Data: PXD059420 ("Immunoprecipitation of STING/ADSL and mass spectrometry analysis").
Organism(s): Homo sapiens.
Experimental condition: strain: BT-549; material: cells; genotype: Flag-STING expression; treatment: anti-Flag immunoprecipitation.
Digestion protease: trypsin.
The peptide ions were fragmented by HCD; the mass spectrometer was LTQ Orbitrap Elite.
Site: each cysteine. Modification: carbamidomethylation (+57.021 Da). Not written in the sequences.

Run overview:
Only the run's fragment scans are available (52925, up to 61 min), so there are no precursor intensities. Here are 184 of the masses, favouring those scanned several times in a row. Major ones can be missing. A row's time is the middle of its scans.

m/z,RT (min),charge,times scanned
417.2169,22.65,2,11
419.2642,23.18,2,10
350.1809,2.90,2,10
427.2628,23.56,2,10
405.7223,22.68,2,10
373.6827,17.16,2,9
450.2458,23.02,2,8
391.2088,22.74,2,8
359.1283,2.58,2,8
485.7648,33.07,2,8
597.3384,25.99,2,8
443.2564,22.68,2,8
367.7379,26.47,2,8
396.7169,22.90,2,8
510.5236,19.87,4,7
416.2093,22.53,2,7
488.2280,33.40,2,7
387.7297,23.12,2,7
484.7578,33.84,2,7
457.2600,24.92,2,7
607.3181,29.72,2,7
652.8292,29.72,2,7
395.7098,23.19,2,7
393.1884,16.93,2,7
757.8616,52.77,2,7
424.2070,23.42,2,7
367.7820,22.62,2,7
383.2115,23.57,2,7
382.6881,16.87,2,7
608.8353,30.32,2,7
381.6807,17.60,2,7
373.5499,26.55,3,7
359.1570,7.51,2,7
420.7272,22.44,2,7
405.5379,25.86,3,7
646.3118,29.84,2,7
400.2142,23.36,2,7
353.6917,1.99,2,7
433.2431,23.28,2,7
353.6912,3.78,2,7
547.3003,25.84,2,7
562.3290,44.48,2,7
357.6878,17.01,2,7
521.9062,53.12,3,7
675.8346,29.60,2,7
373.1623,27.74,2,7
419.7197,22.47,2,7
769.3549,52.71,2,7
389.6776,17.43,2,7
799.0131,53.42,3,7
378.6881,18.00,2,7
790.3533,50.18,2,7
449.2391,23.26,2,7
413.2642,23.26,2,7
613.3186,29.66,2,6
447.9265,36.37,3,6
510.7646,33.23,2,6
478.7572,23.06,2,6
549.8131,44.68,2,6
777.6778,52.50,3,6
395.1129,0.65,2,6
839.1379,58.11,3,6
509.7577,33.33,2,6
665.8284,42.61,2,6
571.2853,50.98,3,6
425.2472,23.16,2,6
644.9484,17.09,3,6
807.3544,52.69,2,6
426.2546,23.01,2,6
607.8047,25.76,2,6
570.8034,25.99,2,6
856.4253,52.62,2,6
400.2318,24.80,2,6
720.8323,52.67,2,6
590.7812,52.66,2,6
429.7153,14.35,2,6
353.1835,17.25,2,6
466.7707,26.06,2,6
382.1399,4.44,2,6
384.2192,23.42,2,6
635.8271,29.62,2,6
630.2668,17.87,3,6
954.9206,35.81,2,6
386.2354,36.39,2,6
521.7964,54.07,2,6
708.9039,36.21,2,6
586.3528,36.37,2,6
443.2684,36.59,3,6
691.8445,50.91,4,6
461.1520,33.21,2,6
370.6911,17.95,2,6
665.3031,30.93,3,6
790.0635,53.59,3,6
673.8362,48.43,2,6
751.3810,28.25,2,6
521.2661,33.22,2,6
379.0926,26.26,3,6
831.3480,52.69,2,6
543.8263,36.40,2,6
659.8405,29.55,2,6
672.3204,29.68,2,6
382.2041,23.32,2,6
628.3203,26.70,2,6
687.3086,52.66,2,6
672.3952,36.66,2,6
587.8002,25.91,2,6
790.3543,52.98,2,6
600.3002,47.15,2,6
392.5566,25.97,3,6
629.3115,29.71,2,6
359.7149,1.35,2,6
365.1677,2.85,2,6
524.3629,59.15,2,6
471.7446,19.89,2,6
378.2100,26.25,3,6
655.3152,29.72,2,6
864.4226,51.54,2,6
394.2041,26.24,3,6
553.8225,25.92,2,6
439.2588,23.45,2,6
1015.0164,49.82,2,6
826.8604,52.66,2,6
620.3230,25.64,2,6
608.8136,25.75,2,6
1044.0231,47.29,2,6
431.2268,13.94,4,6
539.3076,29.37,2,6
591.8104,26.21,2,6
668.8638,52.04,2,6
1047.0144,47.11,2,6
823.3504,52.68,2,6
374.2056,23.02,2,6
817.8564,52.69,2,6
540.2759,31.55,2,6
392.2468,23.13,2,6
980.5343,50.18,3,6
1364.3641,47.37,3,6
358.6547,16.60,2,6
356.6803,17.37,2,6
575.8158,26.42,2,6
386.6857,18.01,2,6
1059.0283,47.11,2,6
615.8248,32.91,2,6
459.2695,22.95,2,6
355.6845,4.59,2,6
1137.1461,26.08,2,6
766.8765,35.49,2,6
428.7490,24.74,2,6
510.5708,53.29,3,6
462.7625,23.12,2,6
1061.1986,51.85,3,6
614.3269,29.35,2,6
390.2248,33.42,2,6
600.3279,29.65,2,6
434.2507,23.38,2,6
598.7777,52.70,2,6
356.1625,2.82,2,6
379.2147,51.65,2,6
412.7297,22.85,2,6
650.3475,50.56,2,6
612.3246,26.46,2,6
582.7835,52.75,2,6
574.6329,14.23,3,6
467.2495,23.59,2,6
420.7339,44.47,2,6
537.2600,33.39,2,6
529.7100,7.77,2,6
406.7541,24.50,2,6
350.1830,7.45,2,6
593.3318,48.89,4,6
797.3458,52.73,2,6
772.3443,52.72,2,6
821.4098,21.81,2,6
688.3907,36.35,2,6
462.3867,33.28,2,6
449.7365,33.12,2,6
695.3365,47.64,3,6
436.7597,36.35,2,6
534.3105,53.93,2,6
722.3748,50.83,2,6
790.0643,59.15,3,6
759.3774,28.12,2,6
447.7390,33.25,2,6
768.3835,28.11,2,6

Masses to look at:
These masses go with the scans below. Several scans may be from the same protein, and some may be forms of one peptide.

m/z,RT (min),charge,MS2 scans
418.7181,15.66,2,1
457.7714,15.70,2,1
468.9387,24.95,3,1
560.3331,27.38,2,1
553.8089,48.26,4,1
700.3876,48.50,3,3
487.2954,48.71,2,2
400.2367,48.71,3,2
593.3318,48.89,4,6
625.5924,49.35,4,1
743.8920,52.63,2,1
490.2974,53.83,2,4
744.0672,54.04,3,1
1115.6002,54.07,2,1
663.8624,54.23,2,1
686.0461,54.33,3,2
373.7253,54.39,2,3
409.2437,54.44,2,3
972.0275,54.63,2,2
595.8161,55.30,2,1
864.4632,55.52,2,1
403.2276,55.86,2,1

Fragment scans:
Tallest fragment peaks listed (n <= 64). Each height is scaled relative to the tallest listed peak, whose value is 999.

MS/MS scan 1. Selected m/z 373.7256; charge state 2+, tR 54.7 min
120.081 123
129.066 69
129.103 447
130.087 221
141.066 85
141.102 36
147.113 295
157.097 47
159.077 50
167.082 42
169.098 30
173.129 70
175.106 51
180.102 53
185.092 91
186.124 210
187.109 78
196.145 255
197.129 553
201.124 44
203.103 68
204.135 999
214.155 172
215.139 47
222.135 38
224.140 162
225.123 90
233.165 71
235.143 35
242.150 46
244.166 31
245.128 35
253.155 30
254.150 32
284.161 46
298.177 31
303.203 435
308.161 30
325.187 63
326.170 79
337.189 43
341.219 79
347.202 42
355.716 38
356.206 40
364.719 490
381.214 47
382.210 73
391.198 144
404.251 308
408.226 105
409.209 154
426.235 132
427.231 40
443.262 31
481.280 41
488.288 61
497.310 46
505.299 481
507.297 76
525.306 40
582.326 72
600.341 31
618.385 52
Peak labels: 204.135 y2; 197.129 int(LT-H2O); 364.719 prec-H2O^2+; 505.299 y5; 129.103 y1-H2O; 303.203 y3; 404.251 y4; 147.113 y1; 130.087 y1-NH3; 186.124 y2-H2O; 214.155 a2; 224.140 b2-H2O; 426.235 b4-H2O; 185.092 int(TT-H2O); 225.123 b2-NH3; 326.170 b3-NH3; 187.109 y2-NH3; 582.326 b6-H2O; 173.129 int(TV-CO); 203.103 int(TT); 325.187 b3-H2O; 618.385 y6; 157.097 int(VG); 215.139 int(LT); 242.150 b2; 201.124 int(TV); 525.306 b5-H2O; 600.341 b6; 253.155 y5^2+
What it could be:
#1 QLTTVGK, 99%

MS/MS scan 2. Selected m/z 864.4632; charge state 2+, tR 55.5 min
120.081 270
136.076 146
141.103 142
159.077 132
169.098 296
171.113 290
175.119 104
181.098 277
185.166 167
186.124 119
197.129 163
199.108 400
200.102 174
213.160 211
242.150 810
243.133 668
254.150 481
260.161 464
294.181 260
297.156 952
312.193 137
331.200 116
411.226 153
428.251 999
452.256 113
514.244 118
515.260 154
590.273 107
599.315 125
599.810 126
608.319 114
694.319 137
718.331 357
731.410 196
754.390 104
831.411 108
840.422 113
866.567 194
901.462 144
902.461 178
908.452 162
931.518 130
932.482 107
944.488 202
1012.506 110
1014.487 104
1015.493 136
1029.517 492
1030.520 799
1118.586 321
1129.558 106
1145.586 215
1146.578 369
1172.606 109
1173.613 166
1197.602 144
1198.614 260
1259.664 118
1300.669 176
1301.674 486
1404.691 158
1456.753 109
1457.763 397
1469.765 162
Peak labels: 428.251 y4; 297.156 int(QPA); 242.150 y2-H2O; 243.133 y2-NH3; 254.150 b3-H2O; 260.161 y2; 120.081 F immonium; 294.181 int(LPT-H2O); 1145.586 y10; 1300.669 b12; 411.226 y4-NH3; 312.193 int(LPT); 159.077 b2; 514.244 int(THFQ); 331.200 y3; 452.256 b5-H2O; 840.422 y7; 1456.753 y13; 1172.606 b11
What it could be:
#1 ASLPTLGFTHFQPAQL, 99%

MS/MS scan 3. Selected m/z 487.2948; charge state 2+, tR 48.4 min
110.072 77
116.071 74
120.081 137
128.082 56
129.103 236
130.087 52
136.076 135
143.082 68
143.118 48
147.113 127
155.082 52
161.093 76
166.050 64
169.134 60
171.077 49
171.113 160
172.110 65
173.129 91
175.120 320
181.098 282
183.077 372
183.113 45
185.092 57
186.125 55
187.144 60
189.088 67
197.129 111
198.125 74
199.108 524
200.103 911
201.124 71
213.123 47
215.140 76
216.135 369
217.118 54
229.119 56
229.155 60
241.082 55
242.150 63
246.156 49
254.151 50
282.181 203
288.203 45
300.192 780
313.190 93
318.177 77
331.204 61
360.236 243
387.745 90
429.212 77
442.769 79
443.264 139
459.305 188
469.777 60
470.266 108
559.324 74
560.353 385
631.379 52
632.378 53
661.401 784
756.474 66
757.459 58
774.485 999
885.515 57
Peak labels: 774.485 y7; 200.103 b2; 661.401 y6; 560.353 y5; 183.077 b2-NH3; 175.120 y1; 360.236 y3; 459.305 y4; 443.264 y8-NH3^2+; 197.129 int(LT-H2O); 313.190 b3; 173.129 int(TV-CO); 387.745 y7^2+; 442.769 y8-H2O^2+; 215.140 int(LT); 201.124 int(TV); 756.474 y7-H2O; 172.110 a2; 242.150 int(QL); 331.204 y6^2+; 187.144 int(LT-CO); 757.459 y7-NH3; 885.515 y8-NH3; 186.125 int(GK); 183.113 int(TV-H2O)
What it could be:
#1 AQLTTVGKR, 99%

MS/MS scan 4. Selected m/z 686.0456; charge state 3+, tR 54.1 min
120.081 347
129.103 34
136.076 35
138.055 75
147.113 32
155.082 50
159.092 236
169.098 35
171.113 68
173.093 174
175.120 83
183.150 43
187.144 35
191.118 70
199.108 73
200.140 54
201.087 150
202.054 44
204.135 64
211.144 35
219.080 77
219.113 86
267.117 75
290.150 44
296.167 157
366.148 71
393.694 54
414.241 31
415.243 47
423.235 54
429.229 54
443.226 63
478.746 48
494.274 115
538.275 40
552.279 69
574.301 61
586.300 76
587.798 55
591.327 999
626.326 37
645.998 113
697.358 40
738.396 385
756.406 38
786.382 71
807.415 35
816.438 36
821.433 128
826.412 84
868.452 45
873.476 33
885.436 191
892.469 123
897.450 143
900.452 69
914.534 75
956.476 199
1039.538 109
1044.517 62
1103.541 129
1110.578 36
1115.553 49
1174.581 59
Peak labels: 120.081 F immonium; 914.534 y9; 204.135 y2; 183.150 a2; 816.438 y15^2+; 211.144 b2; 129.103 y1-H2O; 147.113 y1
What it could be:
#1 LPTLGFTHFQPAQLTTVGK, 45%

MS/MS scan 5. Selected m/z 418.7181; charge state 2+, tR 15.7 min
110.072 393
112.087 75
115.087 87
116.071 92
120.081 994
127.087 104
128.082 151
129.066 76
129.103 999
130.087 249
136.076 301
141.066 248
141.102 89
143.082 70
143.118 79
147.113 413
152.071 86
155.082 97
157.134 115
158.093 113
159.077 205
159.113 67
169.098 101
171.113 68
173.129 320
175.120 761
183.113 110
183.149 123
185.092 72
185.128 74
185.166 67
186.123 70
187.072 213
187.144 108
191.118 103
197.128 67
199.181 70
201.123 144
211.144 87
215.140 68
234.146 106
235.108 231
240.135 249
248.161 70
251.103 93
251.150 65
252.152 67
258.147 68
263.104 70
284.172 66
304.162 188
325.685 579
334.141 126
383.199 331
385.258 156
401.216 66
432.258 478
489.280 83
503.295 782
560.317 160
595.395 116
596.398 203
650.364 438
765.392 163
Peak labels: 120.081 F immonium; 503.295 y4; 175.120 y1; 325.685 y5^2+; 432.258 y3; 650.364 y5; 383.199 y6^2+; 240.135 int(KE-H2O); 235.108 int(DF-CO); 187.072 b2; 159.077 a2; 304.162 y2; 765.392 y6; 334.141 b3; 158.093 y1-NH3; 112.087 R-NH3 immonium; 263.104 int(DF); 258.147 int(KE); 252.152 y4^2+
What it could be:
#1 ADFAKER, 99%

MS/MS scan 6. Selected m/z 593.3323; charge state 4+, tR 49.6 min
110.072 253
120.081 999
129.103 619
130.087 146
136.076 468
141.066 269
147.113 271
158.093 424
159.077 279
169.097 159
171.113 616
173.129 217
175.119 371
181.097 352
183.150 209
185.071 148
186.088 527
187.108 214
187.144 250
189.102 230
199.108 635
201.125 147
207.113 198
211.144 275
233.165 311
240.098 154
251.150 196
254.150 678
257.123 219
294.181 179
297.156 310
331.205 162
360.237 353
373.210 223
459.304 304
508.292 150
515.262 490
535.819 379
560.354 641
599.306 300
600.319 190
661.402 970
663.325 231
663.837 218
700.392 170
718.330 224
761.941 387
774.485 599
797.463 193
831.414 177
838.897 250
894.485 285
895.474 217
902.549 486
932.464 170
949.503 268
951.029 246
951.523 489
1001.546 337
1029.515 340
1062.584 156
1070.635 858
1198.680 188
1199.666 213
Relative to scan 2, this peptide measures about 642.39 Da heavier. Recurring here: scan 2's b2. Moved by the same mass: scan 2's y2 to 902.549 (y8 here), y4 to 1070.635 (y10 here).
Peak labels: 120.081 F immonium; 661.402 y6; 1070.635 y10; 254.150 b3-H2O; 560.354 y5; 199.108 int(PT); 171.113 int(LG); 774.485 y7; 951.523 y17^2+ M+1; 902.549 y8; 158.093 y1-NH3; 535.819 y10^2+; 175.119 y1; 360.237 y3; 181.097 int(PT-H2O); 1001.546 y18^2+; 297.156 int(QPA); 459.304 y4; 894.485 y16^2+; 159.077 b2; 211.144 int(LP); 141.066 b2-H2O; 110.072 H immonium; 951.029 y17^2+; 173.129 int(SL-CO); 183.150 int(LP-CO); 1198.680 y11; 700.392 y19^3+; 331.205 y6^2+; 169.097 int(PA); 201.125 int(SL)
What it could be:
#1 ASLPTLGFTHFQPAQLTTVGKR, 99%

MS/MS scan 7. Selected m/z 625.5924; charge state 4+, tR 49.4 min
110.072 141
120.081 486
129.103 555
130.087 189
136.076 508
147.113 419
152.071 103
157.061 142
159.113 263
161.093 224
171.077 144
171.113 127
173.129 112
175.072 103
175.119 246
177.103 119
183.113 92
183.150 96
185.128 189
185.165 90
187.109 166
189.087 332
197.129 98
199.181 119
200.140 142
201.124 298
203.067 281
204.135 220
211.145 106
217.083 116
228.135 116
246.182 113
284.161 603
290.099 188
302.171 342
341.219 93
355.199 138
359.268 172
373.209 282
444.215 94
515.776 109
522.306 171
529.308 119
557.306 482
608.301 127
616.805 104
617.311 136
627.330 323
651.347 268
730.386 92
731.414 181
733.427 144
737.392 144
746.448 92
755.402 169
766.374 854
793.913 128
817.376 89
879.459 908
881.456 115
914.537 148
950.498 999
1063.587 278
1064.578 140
Peak labels: 129.103 y1-H2O; 120.081 F immonium; 557.306 b5; 147.113 y1; 1063.587 y20-NH3^2+; 204.135 y2; 130.087 y1-NH3; 755.402 b7; 187.109 y2-NH3; 914.537 y9; 737.392 b7-H2O; 110.072 H immonium; 529.308 a5; 444.215 b4; 746.448 y7
What it could be:
#1 ERASLPTLGFTHFQPAQLTTVGK, 90%
Likely co-fragmented peptide: TSLALDESLFR, charge 2, m/z 626.34; its peaks: 175.119 y1; 189.087 b2; 302.171 b3; 373.209 b4; 522.306 y4; 651.347 y5; 766.374 y6; 879.459 y7; 950.498 y8

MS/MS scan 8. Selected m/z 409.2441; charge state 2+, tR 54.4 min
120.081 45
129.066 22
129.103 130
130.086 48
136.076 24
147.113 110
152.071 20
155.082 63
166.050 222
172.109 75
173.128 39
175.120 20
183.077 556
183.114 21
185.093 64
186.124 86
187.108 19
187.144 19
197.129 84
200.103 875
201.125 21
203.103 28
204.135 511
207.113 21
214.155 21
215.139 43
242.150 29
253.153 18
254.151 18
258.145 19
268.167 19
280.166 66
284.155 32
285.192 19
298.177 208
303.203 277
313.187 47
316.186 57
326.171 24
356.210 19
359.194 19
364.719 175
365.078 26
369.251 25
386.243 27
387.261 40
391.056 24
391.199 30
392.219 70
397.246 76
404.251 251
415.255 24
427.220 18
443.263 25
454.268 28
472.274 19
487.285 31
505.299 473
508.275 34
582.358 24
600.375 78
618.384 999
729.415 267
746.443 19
Against scan 1, this peptide measures about 71.04 Da heavier. Recurring here: scan 1's y1, y2, y3, y4, y5, y5^2+ and y6. Shifted by that mass: that scan's b2 to 313.187 (b3 here).
Peak labels: 618.384 y6; 200.103 b2; 183.077 b2-NH3; 204.135 y2; 505.299 y5; 303.203 y3; 729.415 y7-NH3; 404.251 y4; 298.177 int(LTT-H2O); 364.719 y7-H2O^2+; 129.103 y1-H2O; 147.113 y1; 186.124 y2-H2O; 197.129 int(LT-H2O); 600.375 y6-H2O; 172.109 a2; 185.093 int(TT-H2O); 316.186 int(LTT); 130.086 y1-NH3; 313.187 b3; 215.139 int(LT); 173.128 int(TV-CO); 487.285 y5-H2O; 242.150 int(QL); 203.103 int(TT); 386.243 y4-H2O; 415.255 int(LTTV); 214.155 int(QL-CO); 201.125 int(TV); 183.114 int(TV-H2O); 258.145 int(TVG); 187.108 y2-NH3; 187.144 int(LT-CO); 285.192 a3; 359.194 int(TTVG); 746.443 y7; 253.153 y5^2+
What it could be:
#1 AQLTTVGK, 99%

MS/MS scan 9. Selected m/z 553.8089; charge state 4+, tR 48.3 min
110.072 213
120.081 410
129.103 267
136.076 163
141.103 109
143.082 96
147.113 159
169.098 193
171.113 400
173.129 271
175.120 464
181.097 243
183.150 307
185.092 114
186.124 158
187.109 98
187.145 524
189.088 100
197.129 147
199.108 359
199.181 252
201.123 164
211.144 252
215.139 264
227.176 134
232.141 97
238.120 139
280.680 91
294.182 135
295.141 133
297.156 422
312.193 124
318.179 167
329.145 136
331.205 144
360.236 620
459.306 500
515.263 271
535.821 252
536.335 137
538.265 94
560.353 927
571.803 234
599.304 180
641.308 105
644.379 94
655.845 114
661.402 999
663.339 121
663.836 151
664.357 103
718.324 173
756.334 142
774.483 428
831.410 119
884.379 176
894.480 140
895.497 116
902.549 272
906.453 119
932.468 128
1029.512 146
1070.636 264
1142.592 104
Compared with scan 6, this peptide measures about 158.09 Da lighter. Recurring here: that scan's y5, y6, y6^2+, y7, y8, y10, y10^2+ and y16^2+.
Peak labels: 661.402 y6; 560.353 y5; 360.236 y3; 187.145 int(TL-CO); 459.306 y4; 175.120 y1; 774.483 y7; 297.156 int(QPA); 120.081 F immonium; 171.113 int(LG); 199.108 int(PT); 183.150 a2; 902.549 y8; 173.129 int(TV-CO); 1070.636 y10; 215.139 int(TL); 535.821 y10^2+; 211.144 b2; 181.097 int(PT-H2O); 571.803 b10^2+; 110.072 H immonium; 169.098 int(PA); 201.123 int(TV); 186.124 int(GK); 197.129 int(TL-H2O); 331.205 y6^2+; 894.480 y16^2+; 294.182 b3-H2O; 312.193 b3; 655.845 b12^2+; 141.103 int(PA-CO); 1142.592 b10; 644.379 y6-NH3; 280.680 y5^2+
What it could be:
#1 LPTLGFTHFQPAQLTTVGKR, 90%

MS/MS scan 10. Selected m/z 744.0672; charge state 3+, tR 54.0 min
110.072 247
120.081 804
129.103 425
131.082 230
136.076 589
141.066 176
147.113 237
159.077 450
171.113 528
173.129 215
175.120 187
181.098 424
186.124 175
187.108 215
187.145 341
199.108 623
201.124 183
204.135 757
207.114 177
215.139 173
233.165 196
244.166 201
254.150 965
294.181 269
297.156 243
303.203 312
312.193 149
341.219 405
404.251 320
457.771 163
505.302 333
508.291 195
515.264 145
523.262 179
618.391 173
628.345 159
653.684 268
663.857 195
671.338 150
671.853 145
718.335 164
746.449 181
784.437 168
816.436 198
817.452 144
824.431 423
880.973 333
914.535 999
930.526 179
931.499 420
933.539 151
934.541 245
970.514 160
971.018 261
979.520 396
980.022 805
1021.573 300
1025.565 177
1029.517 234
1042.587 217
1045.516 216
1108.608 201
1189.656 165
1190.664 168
Against scan 6, this peptide measures about 140.12 Da lighter. Recurring here: that scan's b2. Moved by the same mass, divided by the ion's charge: that scan's y16^2+ to 824.431 (y15^2+ here), y17^2+ to 880.973 (y16^2+ here), y18^2+ to 931.499 (y17^2+ here), y19^3+ to 653.684 (y18^3+ here).
Peak labels: 914.535 y9; 254.150 b3-H2O; 980.022 y18^2+; 120.081 F immonium; 204.135 y2; 199.108 int(PT); 171.113 int(LG); 159.077 b2; 129.103 y1-H2O; 181.098 int(PT-H2O); 824.431 y15^2+; 931.499 y17^2+; 187.145 int(TL-CO); 880.973 y16^2+; 505.302 y5; 404.251 y4; 303.203 y3; 294.181 int(LPT-H2O); 653.684 y18^3+; 971.018 y18-H2O^2+; 110.072 H immonium; 297.156 int(QPA); 147.113 y1; 131.082 a2; 1042.587 y10; 173.129 int(SL-CO); 187.108 y2-NH3; 244.166 a3; 201.124 int(SL); 746.449 y7; 1025.565 y10-NH3; 141.066 b2-H2O; 186.124 y2-H2O; 215.139 int(TL); 618.391 y6; 1190.664 y11 M+1; 1189.656 y11; 457.771 y9^2+; 312.193 int(LPT); 671.853 y12^2+
What it could be:
#1 ASLPTLGFTH[Oxidation]FQPAQLTTVGK, 70%

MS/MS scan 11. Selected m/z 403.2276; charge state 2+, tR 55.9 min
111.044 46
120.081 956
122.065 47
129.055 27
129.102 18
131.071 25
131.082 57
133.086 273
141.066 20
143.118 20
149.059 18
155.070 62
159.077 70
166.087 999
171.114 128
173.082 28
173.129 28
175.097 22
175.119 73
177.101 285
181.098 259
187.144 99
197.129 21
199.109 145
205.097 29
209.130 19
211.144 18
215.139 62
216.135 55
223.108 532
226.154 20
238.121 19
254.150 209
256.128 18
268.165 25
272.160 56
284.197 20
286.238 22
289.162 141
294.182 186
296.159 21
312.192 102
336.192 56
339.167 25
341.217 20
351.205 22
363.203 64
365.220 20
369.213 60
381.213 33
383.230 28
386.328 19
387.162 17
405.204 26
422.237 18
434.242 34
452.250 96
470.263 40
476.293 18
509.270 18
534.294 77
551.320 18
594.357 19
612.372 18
Compared with scan 2, this peptide measures about 922.47 Da lighter. Recurring here: scan 2's b2. Shifted by that mass: scan 2's y10 to 223.108 (y2 here), y13 to 534.294 (y5 here).
Peak labels: 166.087 y1; 120.081 F immonium; 223.108 y2; 181.098 int(PT-H2O); 254.150 b3-H2O; 294.182 int(LPT-H2O); 199.109 int(PT); 171.114 int(LG); 312.192 int(LPT); 187.144 int(TL-CO); 452.250 b5-H2O; 534.294 y5; 159.077 b2; 215.139 int(TL); 369.213 b4; 131.082 a2; 336.192 y3; 272.160 b3; 470.263 b5; 205.097 y2-H2O; 351.205 b4-H2O; 197.129 int(TL-H2O); 141.066 b2-H2O; 341.217 a4; 143.118 int(LG-CO); 211.144 int(LP)
What it could be:
#1 ASLPTLGF, 99%

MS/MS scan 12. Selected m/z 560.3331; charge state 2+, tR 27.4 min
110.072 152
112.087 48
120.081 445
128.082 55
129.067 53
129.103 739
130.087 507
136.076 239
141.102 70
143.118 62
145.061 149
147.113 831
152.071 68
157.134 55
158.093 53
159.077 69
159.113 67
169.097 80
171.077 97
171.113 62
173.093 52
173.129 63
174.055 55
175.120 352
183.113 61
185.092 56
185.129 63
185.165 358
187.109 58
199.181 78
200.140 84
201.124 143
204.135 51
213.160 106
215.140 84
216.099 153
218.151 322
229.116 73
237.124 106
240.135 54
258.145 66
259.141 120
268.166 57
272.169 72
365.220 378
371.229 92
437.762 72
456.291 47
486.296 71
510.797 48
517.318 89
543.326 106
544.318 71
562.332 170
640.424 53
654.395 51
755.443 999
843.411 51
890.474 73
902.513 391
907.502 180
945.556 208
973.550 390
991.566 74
Peak labels: 755.443 b7; 147.113 y1; 129.103 y1-H2O; 130.087 y1-NH3; 120.081 F immonium; 902.513 b8; 973.550 b9; 365.220 y3; 185.165 a2; 218.151 y2; 945.556 a9; 907.502 y8; 201.124 y2-NH3; 213.160 b2; 200.140 y2-H2O; 890.474 y8-NH3; 185.129 int(LA); 157.134 int(LA-CO); 112.087 R-NH3 immonium; 510.797 y9^2+; 456.291 b4
What it could be:
#1 VISRLADFAK, 99%

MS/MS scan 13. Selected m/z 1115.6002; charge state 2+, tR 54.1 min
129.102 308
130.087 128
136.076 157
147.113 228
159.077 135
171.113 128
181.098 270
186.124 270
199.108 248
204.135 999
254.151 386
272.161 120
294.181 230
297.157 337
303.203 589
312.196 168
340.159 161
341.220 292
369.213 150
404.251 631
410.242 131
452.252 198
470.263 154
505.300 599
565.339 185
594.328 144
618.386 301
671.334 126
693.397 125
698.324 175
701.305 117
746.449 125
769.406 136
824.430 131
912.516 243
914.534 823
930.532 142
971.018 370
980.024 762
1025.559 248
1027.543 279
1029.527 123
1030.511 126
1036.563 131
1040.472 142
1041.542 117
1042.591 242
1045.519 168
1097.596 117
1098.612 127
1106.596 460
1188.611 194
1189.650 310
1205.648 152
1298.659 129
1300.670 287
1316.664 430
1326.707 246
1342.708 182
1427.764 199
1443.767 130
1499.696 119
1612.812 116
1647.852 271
Relative to scan 7, this peptide measures about 269.15 Da lighter. Recurring here: that scan's y1, y2, y7 and y9.
Peak labels: 204.135 y2; 914.534 y9; 980.024 y18^2+; 404.251 y4; 505.300 y5; 303.203 y3; 1106.596 prec-H2O^2+; 1316.664 b12; 254.151 b3-H2O; 971.018 y18-H2O^2+; 297.157 int(QPA); 1189.650 y11; 129.102 y1-H2O; 618.386 y6; 341.220 a4; 1647.852 y15; 181.098 int(PT-H2O); 186.124 y2-H2O; 199.108 int(PT); 1025.559 y10-NH3; 1042.591 y10; 147.113 y1; 452.252 b5-H2O; 1188.611 b11; 565.339 b6-H2O; 1342.708 y12; 470.263 b5; 369.213 b4; 159.077 b2; 1036.563 y19^2+; 824.430 y15^2+; 410.242 int(PAQL); 1443.767 y13; 1298.659 b12-H2O; 130.087 y1-NH3; 171.113 int(LG); 746.449 y7; 272.161 b3; 1041.542 b10; 1612.812 b15
What it could be:
#1 ASLPTLGFTH[Oxidation]FQPAQLTTVGK, 70%

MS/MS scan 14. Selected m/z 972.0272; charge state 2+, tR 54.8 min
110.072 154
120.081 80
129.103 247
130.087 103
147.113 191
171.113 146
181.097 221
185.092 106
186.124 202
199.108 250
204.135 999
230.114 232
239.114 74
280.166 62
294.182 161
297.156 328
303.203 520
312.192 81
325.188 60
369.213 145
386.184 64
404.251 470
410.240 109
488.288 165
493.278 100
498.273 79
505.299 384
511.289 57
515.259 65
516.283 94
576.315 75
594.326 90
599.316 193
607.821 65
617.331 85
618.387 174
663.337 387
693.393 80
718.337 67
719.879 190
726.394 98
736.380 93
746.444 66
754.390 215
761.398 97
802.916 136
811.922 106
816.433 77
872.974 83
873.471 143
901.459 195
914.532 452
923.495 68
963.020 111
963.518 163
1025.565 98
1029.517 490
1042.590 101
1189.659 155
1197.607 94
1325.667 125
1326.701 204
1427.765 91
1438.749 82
Compared with scan 7, the neutral mass is about 556.30 Da lighter. The peaks in common include scan 7's y1, y2, y7 and y9. Shifted by that mass: that scan's b7 to 199.108 (b2 here).
Peak labels: 204.135 y2; 303.203 y3; 1029.517 b9; 404.251 y4; 914.532 y9; 663.337 b12^2+; 505.299 y5; 297.156 int(QPA); 199.108 b2; 129.103 y1-H2O; 181.097 b2-H2O; 754.390 b7; 186.124 y2-H2O; 901.459 b8; 147.113 y1; 719.879 b13^2+; 618.387 y6; 488.288 a5; 963.518 prec-NH3^2+; 294.182 b3-H2O; 1189.659 y11; 110.072 H immonium; 171.113 a2; 369.213 b4; 873.471 y16^2+ M+1; 1325.667 b12; 963.020 prec-H2O^2+; 410.240 int(PAQL); 811.922 b15-H2O^2+; 130.087 y1-NH3; 1042.590 y10; 726.394 a7; 1025.565 y10-NH3; 761.398 b14-H2O^2+; 1197.607 b11; 516.283 b5; 736.380 b7-H2O; 1427.765 y13; 617.331 b6; 872.974 y16^2+; 1438.749 b13; 312.192 b3; 120.081 F immonium; 498.273 b5-H2O; 816.433 y15^2+; 239.114 int(TH); 923.495 y17^2+; 746.444 y7; 515.259 b9^2+; 386.184 int(FTH); 511.289 int(PAQLT)
What it could be:
#1 PTLGFTHFQPAQLTTVGK, 99%

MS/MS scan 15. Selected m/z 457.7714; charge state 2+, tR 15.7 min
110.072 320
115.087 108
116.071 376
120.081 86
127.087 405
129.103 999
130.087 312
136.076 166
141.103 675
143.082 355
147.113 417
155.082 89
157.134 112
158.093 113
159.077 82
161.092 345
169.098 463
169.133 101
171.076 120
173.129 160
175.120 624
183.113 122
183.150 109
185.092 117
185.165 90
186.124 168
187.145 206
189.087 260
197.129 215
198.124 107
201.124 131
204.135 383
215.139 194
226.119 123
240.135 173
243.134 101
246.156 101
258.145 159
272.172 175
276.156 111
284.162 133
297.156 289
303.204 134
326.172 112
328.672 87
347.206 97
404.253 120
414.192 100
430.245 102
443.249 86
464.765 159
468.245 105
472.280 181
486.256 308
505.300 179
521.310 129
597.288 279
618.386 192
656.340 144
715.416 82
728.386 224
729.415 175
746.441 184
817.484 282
Compared with scan 8, the neutral mass is about 97.05 Da heavier. Recurring here: scan 8's y1, y2, y3, y4, y5, y6 and y7. Moved by the same mass: scan 8's b2 to 297.156 (b3 here).
Peak labels: 129.103 y1-H2O; 141.103 a2; 169.098 b2; 147.113 y1; 204.135 y2; 130.087 y1-NH3; 297.156 b3; 817.484 y8; 618.386 y6; 746.441 y7; 505.300 y5; 729.415 y7-NH3; 240.135 int(TVG-H2O); 186.124 y2-H2O; 258.145 int(TVG); 303.204 y3; 404.253 y4
What it could be:
#1 PAQLTTVGK, 99%

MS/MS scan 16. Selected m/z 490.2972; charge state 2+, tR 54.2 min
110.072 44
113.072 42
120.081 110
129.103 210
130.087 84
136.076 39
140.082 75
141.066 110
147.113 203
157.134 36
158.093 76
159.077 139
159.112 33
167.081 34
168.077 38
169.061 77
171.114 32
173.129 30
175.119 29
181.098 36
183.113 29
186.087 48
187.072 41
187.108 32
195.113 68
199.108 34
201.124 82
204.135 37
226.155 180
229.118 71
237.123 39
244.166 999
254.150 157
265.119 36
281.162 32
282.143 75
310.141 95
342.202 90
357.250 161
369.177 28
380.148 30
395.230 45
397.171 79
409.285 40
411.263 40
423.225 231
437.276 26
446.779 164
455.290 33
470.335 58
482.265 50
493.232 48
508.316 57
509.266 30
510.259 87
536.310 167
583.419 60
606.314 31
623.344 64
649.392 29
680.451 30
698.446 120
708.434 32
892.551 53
Peak labels: 244.166 y2; 129.103 y1-H2O; 147.113 y1; 226.155 y2-H2O; 357.250 y3; 254.150 a3; 698.446 y6; 141.066 a2; 342.202 int(LDL); 510.259 b5; 130.087 y1-NH3; 201.124 int(LD-CO); 397.171 b4; 169.061 b2; 282.143 b3; 229.118 int(LD); 623.344 b6; 583.419 y5; 470.335 y4; 482.265 a5; 493.232 b5-NH3; 265.119 b3-NH3; 455.290 int(LDLL); 606.314 b6-NH3; 380.148 b4-NH3; 369.177 a4
What it could be:
#1 N[Ammonia-loss]ALDLLLPK, 40%

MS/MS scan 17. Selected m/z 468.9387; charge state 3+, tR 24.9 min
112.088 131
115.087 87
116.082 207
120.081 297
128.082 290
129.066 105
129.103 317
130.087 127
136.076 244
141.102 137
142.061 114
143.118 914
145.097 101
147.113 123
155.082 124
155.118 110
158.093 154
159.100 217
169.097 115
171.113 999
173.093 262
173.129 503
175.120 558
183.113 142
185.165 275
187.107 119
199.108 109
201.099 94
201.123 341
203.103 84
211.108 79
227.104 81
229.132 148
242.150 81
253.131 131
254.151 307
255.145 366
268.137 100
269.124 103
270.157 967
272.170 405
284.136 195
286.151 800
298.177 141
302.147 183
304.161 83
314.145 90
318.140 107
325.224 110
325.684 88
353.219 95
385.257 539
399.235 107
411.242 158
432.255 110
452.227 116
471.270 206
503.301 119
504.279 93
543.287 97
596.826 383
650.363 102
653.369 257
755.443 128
Against scan 12, the neutral mass is about 285.14 Da heavier. Shared peaks include scan 12's b7. Shifted by that mass, divided by the ion's charge: that scan's y1 to 432.255 (y3 here), y2 to 503.301 (y4 here), y3 to 650.363 (y5 here), y9^2+ to 653.369 (y11^2+ here).
Peak labels: 286.151 y2-H2O; 175.120 y1; 596.826 y10^2+; 120.081 F immonium; 185.165 a2; 653.369 y11^2+; 158.093 y1-NH3; 112.088 R-NH3 immonium; 755.443 b7; 503.301 y4; 432.255 y3; 650.363 y5; 325.684 y5^2+; 304.161 y2
What it could be:
#1 VISRLADFAKER, 99%

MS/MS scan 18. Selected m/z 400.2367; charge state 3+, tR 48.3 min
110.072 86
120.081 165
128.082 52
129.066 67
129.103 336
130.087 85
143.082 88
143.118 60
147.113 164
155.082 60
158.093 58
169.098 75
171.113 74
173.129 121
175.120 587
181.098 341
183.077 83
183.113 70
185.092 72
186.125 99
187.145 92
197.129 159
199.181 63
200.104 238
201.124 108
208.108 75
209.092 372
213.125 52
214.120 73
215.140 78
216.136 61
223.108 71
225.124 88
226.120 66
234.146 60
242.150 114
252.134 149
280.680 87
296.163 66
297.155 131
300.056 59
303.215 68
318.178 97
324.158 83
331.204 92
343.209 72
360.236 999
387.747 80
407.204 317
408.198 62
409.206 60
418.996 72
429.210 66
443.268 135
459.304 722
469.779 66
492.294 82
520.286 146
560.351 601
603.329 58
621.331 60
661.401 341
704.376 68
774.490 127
Relative to scan 3, the neutral mass is about 225.11 Da heavier. Recurring here: scan 3's y1, y3, y4, y5, y6, y6^2+, y7 and y7^2+.
Peak labels: 360.236 y3; 459.304 y4; 560.351 y5; 175.120 y1; 209.092 b2-NH3; 661.401 y6; 407.204 b4-H2O; 200.104 int(AQ); 197.129 int(LT-H2O); 520.286 b5-H2O; 443.268 y8-NH3^2+; 297.155 b3; 774.490 y7; 173.129 int(TV-CO); 242.150 int(QL); 201.124 int(TV); 186.125 int(GK); 331.204 y6^2+; 187.145 int(LT-CO); 280.680 y5^2+; 387.747 y7^2+; 215.140 int(LT); 169.098 int(PA); 208.108 b2-H2O; 343.209 y3-NH3; 183.113 int(TV-H2O); 303.215 y2; 226.120 b2; 158.093 y1-NH3
What it could be:
#1 QPAQLTTVGKR, 99%

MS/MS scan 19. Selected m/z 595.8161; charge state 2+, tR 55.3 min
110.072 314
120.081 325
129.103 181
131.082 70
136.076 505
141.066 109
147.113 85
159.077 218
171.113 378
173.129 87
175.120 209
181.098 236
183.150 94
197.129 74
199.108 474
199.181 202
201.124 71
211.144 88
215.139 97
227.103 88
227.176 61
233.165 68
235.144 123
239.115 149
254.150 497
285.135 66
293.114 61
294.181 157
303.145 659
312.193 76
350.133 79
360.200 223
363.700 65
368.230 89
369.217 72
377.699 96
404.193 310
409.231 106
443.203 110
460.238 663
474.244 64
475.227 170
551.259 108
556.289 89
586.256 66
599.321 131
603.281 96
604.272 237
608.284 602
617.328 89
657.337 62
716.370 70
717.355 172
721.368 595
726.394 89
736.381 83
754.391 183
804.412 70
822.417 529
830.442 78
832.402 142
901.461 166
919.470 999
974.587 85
Against scan 11, the neutral mass is about 385.18 Da heavier. Recurring here: scan 11's b2 and b4. Shifted by that mass: scan 11's y1 to 551.259 (y4 here), y2 to 608.284 (y5 here), y3 to 721.368 (y6 here), y5 to 919.470 (y8 here).
Peak labels: 919.470 y8; 460.238 y8^2+; 303.145 y2; 608.284 y5; 721.368 y6; 822.417 y7; 254.150 b3-H2O; 199.108 int(PT); 171.113 int(LG); 120.081 F immonium; 110.072 H immonium; 404.193 y3; 181.098 int(PT-H2O); 159.077 b2; 901.461 y8-H2O; 294.181 int(LPT-H2O); 239.115 int(TH); 443.203 int(GFTH); 141.066 b2-H2O; 551.259 y4; 215.139 int(TL); 183.150 int(LP-CO); 617.328 int(PTLGFT); 211.144 int(LP); 173.129 int(SL-CO); 312.193 int(LPT); 197.129 int(TL-H2O); 369.217 b4; 201.124 int(SL); 131.082 a2; 804.412 y7-H2O; 285.135 y2-H2O
What it could be:
#1 ASLPTLGFTHF, 99%

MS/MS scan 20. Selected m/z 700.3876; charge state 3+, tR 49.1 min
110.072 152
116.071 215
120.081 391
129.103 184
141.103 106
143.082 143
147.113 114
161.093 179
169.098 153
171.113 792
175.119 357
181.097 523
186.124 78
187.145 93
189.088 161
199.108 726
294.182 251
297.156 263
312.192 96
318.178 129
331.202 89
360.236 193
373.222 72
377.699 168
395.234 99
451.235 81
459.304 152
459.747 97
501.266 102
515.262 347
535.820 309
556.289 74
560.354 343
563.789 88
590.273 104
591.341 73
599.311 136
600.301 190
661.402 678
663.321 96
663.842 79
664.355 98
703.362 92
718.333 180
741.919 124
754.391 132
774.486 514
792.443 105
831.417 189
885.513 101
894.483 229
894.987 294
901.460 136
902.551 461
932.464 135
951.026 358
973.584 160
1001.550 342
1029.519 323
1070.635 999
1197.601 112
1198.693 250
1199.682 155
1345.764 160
Compared with scan 9, the neutral mass is about 113.07 Da lighter. Shared peaks include that scan's y5, y6, y6^2+, y7, y8, y10, y10^2+ and y16^2+. Moved by the same mass, divided by the ion's charge: scan 9's b10 to 1029.519 (b9 here), b10^2+ to 515.262 (b9^2+ here), b12^2+ to 599.311 (b11^2+ here).
Peak labels: 1070.635 y10; 171.113 a2; 199.108 b2; 661.402 y6; 181.097 b2-H2O; 774.486 y7; 902.551 y8; 120.081 F immonium; 951.026 y17^2+; 175.119 y1; 515.262 b9^2+; 560.354 y5; 1001.550 y18^2+; 1029.519 b9; 535.820 y10^2+; 894.987 y16^2+ M+1; 297.156 int(QPA); 294.182 b3-H2O; 1198.693 y11; 894.483 y16^2+; 360.236 y3; 377.699 b7^2+; 1345.764 y12; 973.584 y9; 169.098 int(PA); 110.072 H immonium; 459.304 y4; 599.311 b11^2+; 901.460 b8; 754.391 b7; 741.919 y13^2+; 1197.601 b11; 141.103 int(PA-CO); 792.443 y14^2+; 885.513 y8-NH3; 312.192 b3; 331.202 y6^2+; 563.789 b10^2+; 451.235 b8^2+; 186.124 int(GK); 591.341 y11-NH3^2+
What it could be:
#1 PTLGFTHFQPAQLTTVGKR, 99%

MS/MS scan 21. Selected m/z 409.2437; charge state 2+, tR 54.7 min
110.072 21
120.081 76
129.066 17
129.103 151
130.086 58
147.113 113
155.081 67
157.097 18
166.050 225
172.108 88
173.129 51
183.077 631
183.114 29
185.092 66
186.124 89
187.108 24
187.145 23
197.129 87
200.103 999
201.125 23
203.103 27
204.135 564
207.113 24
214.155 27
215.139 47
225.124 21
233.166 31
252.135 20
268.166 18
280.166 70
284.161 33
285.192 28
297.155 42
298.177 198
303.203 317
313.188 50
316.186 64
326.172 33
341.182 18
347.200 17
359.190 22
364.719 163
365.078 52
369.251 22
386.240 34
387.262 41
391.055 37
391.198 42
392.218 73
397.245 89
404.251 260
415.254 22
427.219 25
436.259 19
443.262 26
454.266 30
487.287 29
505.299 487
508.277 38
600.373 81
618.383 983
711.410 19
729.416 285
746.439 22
The same precursor as scan 8 and at about the same time. Recurring here: scan 8's b3, y1, y2, y3, y4, y5, y6 and y7.
Peak labels: 200.103 b2; 618.383 y6; 183.077 b2-NH3; 204.135 y2; 505.299 y5; 303.203 y3; 729.416 y7-NH3; 404.251 y4; 298.177 int(LTT-H2O); 364.719 y7-H2O^2+; 129.103 y1-H2O; 147.113 y1; 186.124 y2-H2O; 172.108 a2; 197.129 int(LT-H2O); 600.373 y6-H2O; 185.092 int(TT-H2O); 316.186 int(LTT); 130.086 y1-NH3; 173.129 int(TV-CO); 313.188 b3; 215.139 int(LT); 386.240 y4-H2O; 487.287 y5-H2O; 183.114 int(TV-H2O); 285.192 a3; 203.103 int(TT); 187.108 y2-NH3; 187.145 int(LT-CO); 201.125 int(TV); 746.439 y7; 359.190 int(TTVG); 415.254 int(LTTV); 157.097 int(VG)
What it could be:
#1 AQLTTVGK, 99%

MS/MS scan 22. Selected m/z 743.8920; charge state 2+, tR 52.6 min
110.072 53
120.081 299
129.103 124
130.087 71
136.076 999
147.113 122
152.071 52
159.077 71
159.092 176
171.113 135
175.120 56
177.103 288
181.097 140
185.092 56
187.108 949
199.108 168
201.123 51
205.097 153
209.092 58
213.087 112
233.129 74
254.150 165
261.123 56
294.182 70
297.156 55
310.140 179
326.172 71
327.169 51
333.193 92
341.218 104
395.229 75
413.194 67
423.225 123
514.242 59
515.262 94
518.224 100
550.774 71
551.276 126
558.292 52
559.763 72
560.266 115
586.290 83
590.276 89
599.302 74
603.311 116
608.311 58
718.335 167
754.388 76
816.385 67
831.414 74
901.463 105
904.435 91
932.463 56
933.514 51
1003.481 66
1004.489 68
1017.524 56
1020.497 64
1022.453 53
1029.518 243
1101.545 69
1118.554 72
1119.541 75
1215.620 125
Compared with scan 2, the neutral mass is about 241.14 Da lighter. Recurring here: scan 2's b2. Shifted by that mass: scan 2's y4 to 187.108 (y2 here), y10 to 904.435 (y8 here), y13 to 1215.620 (y11 here).
Peak labels: 187.108 y2; 120.081 F immonium; 254.150 b3-H2O; 551.276 y10-NH3^2+; 1215.620 y11; 904.435 y8; 599.302 y5; 1118.554 y10; 159.077 b2; 550.774 y10-H2O^2+; 1101.545 y10-NH3; 413.194 int(HFQ); 514.242 int(THFQ); 608.311 y11^2+; 1017.524 y9; 297.156 y3-H2O; 110.072 H immonium
What it could be:
#1 ASLPTLGFTHFQPA, 99%

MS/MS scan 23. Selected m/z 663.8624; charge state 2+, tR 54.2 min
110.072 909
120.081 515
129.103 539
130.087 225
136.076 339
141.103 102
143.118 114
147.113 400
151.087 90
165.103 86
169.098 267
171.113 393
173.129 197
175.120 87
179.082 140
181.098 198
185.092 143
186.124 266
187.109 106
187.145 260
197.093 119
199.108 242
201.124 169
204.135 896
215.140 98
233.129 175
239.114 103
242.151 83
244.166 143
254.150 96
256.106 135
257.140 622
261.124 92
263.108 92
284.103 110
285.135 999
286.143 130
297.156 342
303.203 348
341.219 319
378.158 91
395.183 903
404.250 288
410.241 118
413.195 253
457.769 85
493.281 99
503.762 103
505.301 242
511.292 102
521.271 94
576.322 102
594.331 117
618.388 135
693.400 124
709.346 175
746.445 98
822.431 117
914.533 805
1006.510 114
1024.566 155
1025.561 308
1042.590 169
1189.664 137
Against scan 15, this peptide measures about 412.18 Da heavier. The peaks in common include scan 15's y1, y2, y3, y4, y5, y6 and y7. Shifted by that mass: scan 15's b3 to 709.346 (b6 here).
Peak labels: 285.135 b2; 110.072 H immonium; 395.183 b3-H2O; 204.135 y2; 914.533 y9; 257.140 a2; 129.103 y1-H2O; 120.081 F immonium; 147.113 y1; 303.203 y3; 297.156 int(QPA); 1025.561 y10-NH3; 404.250 y4; 169.098 int(PA); 186.124 y2-H2O; 187.145 int(LT-CO); 413.195 b3; 505.301 y5; 130.087 y1-NH3; 173.129 int(TV-CO); 709.346 b6; 201.124 int(TV); 1042.590 y10; 1024.566 y10-H2O; 1189.664 y11; 618.388 y6; 410.241 int(PAQL); 822.431 b7; 1006.510 b9-H2O; 187.109 y2-NH3; 503.762 b9-H2O^2+; 141.103 int(PA-CO); 511.292 int(PAQLT); 746.445 y7; 215.140 int(LT); 457.769 y9^2+; 242.151 int(QL)
What it could be:
#1 HFQPAQLTTVGK, 99%

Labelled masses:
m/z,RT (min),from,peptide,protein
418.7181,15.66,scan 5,ADFAKER,ADSL
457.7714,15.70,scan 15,PAQLTTVGK,ADSL
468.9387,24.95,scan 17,VISRLADFAKER,ADSL
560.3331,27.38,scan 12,VISRLADFAK,ADSL
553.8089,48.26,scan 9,LPTLGFTHFQPAQLTTVGKR,ADSL
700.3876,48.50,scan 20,PTLGFTHFQPAQLTTVGKR,ADSL
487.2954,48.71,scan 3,AQLTTVGKR,ADSL
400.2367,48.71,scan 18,QPAQLTTVGKR,ADSL
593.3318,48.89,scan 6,ASLPTLGFTHFQPAQLTTVGKR,ADSL
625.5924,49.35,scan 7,ERASLPTLGFTHFQPAQLTTVGK,ADSL
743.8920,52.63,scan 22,ASLPTLGFTHFQPA,ADSL
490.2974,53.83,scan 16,N[Ammonia-loss]ALDLLLPK (only a guess),"ADSL, if the peptide is right"
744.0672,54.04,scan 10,ASLPTLGFTH[Oxidation]FQPAQLTTVGK (uncertain),"ADSL, if the peptide is right"
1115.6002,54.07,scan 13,ASLPTLGFTH[Oxidation]FQPAQLTTVGK (uncertain),"ADSL, if the peptide is right"
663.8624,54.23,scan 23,HFQPAQLTTVGK,ADSL
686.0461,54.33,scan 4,LPTLGFTHFQPAQLTTVGK (only a guess),"ADSL, if the peptide is right"
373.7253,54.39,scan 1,QLTTVGK,ADSL (or a close relative)
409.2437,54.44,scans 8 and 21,AQLTTVGK,ADSL
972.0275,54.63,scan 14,PTLGFTHFQPAQLTTVGK,ADSL
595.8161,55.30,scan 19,ASLPTLGFTHF,ADSL
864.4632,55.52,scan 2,ASLPTLGFTHFQPAQL,ADSL
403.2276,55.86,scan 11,ASLPTLGF,ADSL

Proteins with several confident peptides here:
- Scans 1, 2, 3, 5, 6, 7, 8, 9, 11, 12, 14, 15, 17, 18, 19, 20, 21, 22 and 23: 18 peptides of Adenylosuccinate lyase (ADSL, P30566). These scans cover residues 138-171 of its 484 residues. 1 of the peptides could also come from a close relative. Scans 4, 10, 13 and 16 may belong here too.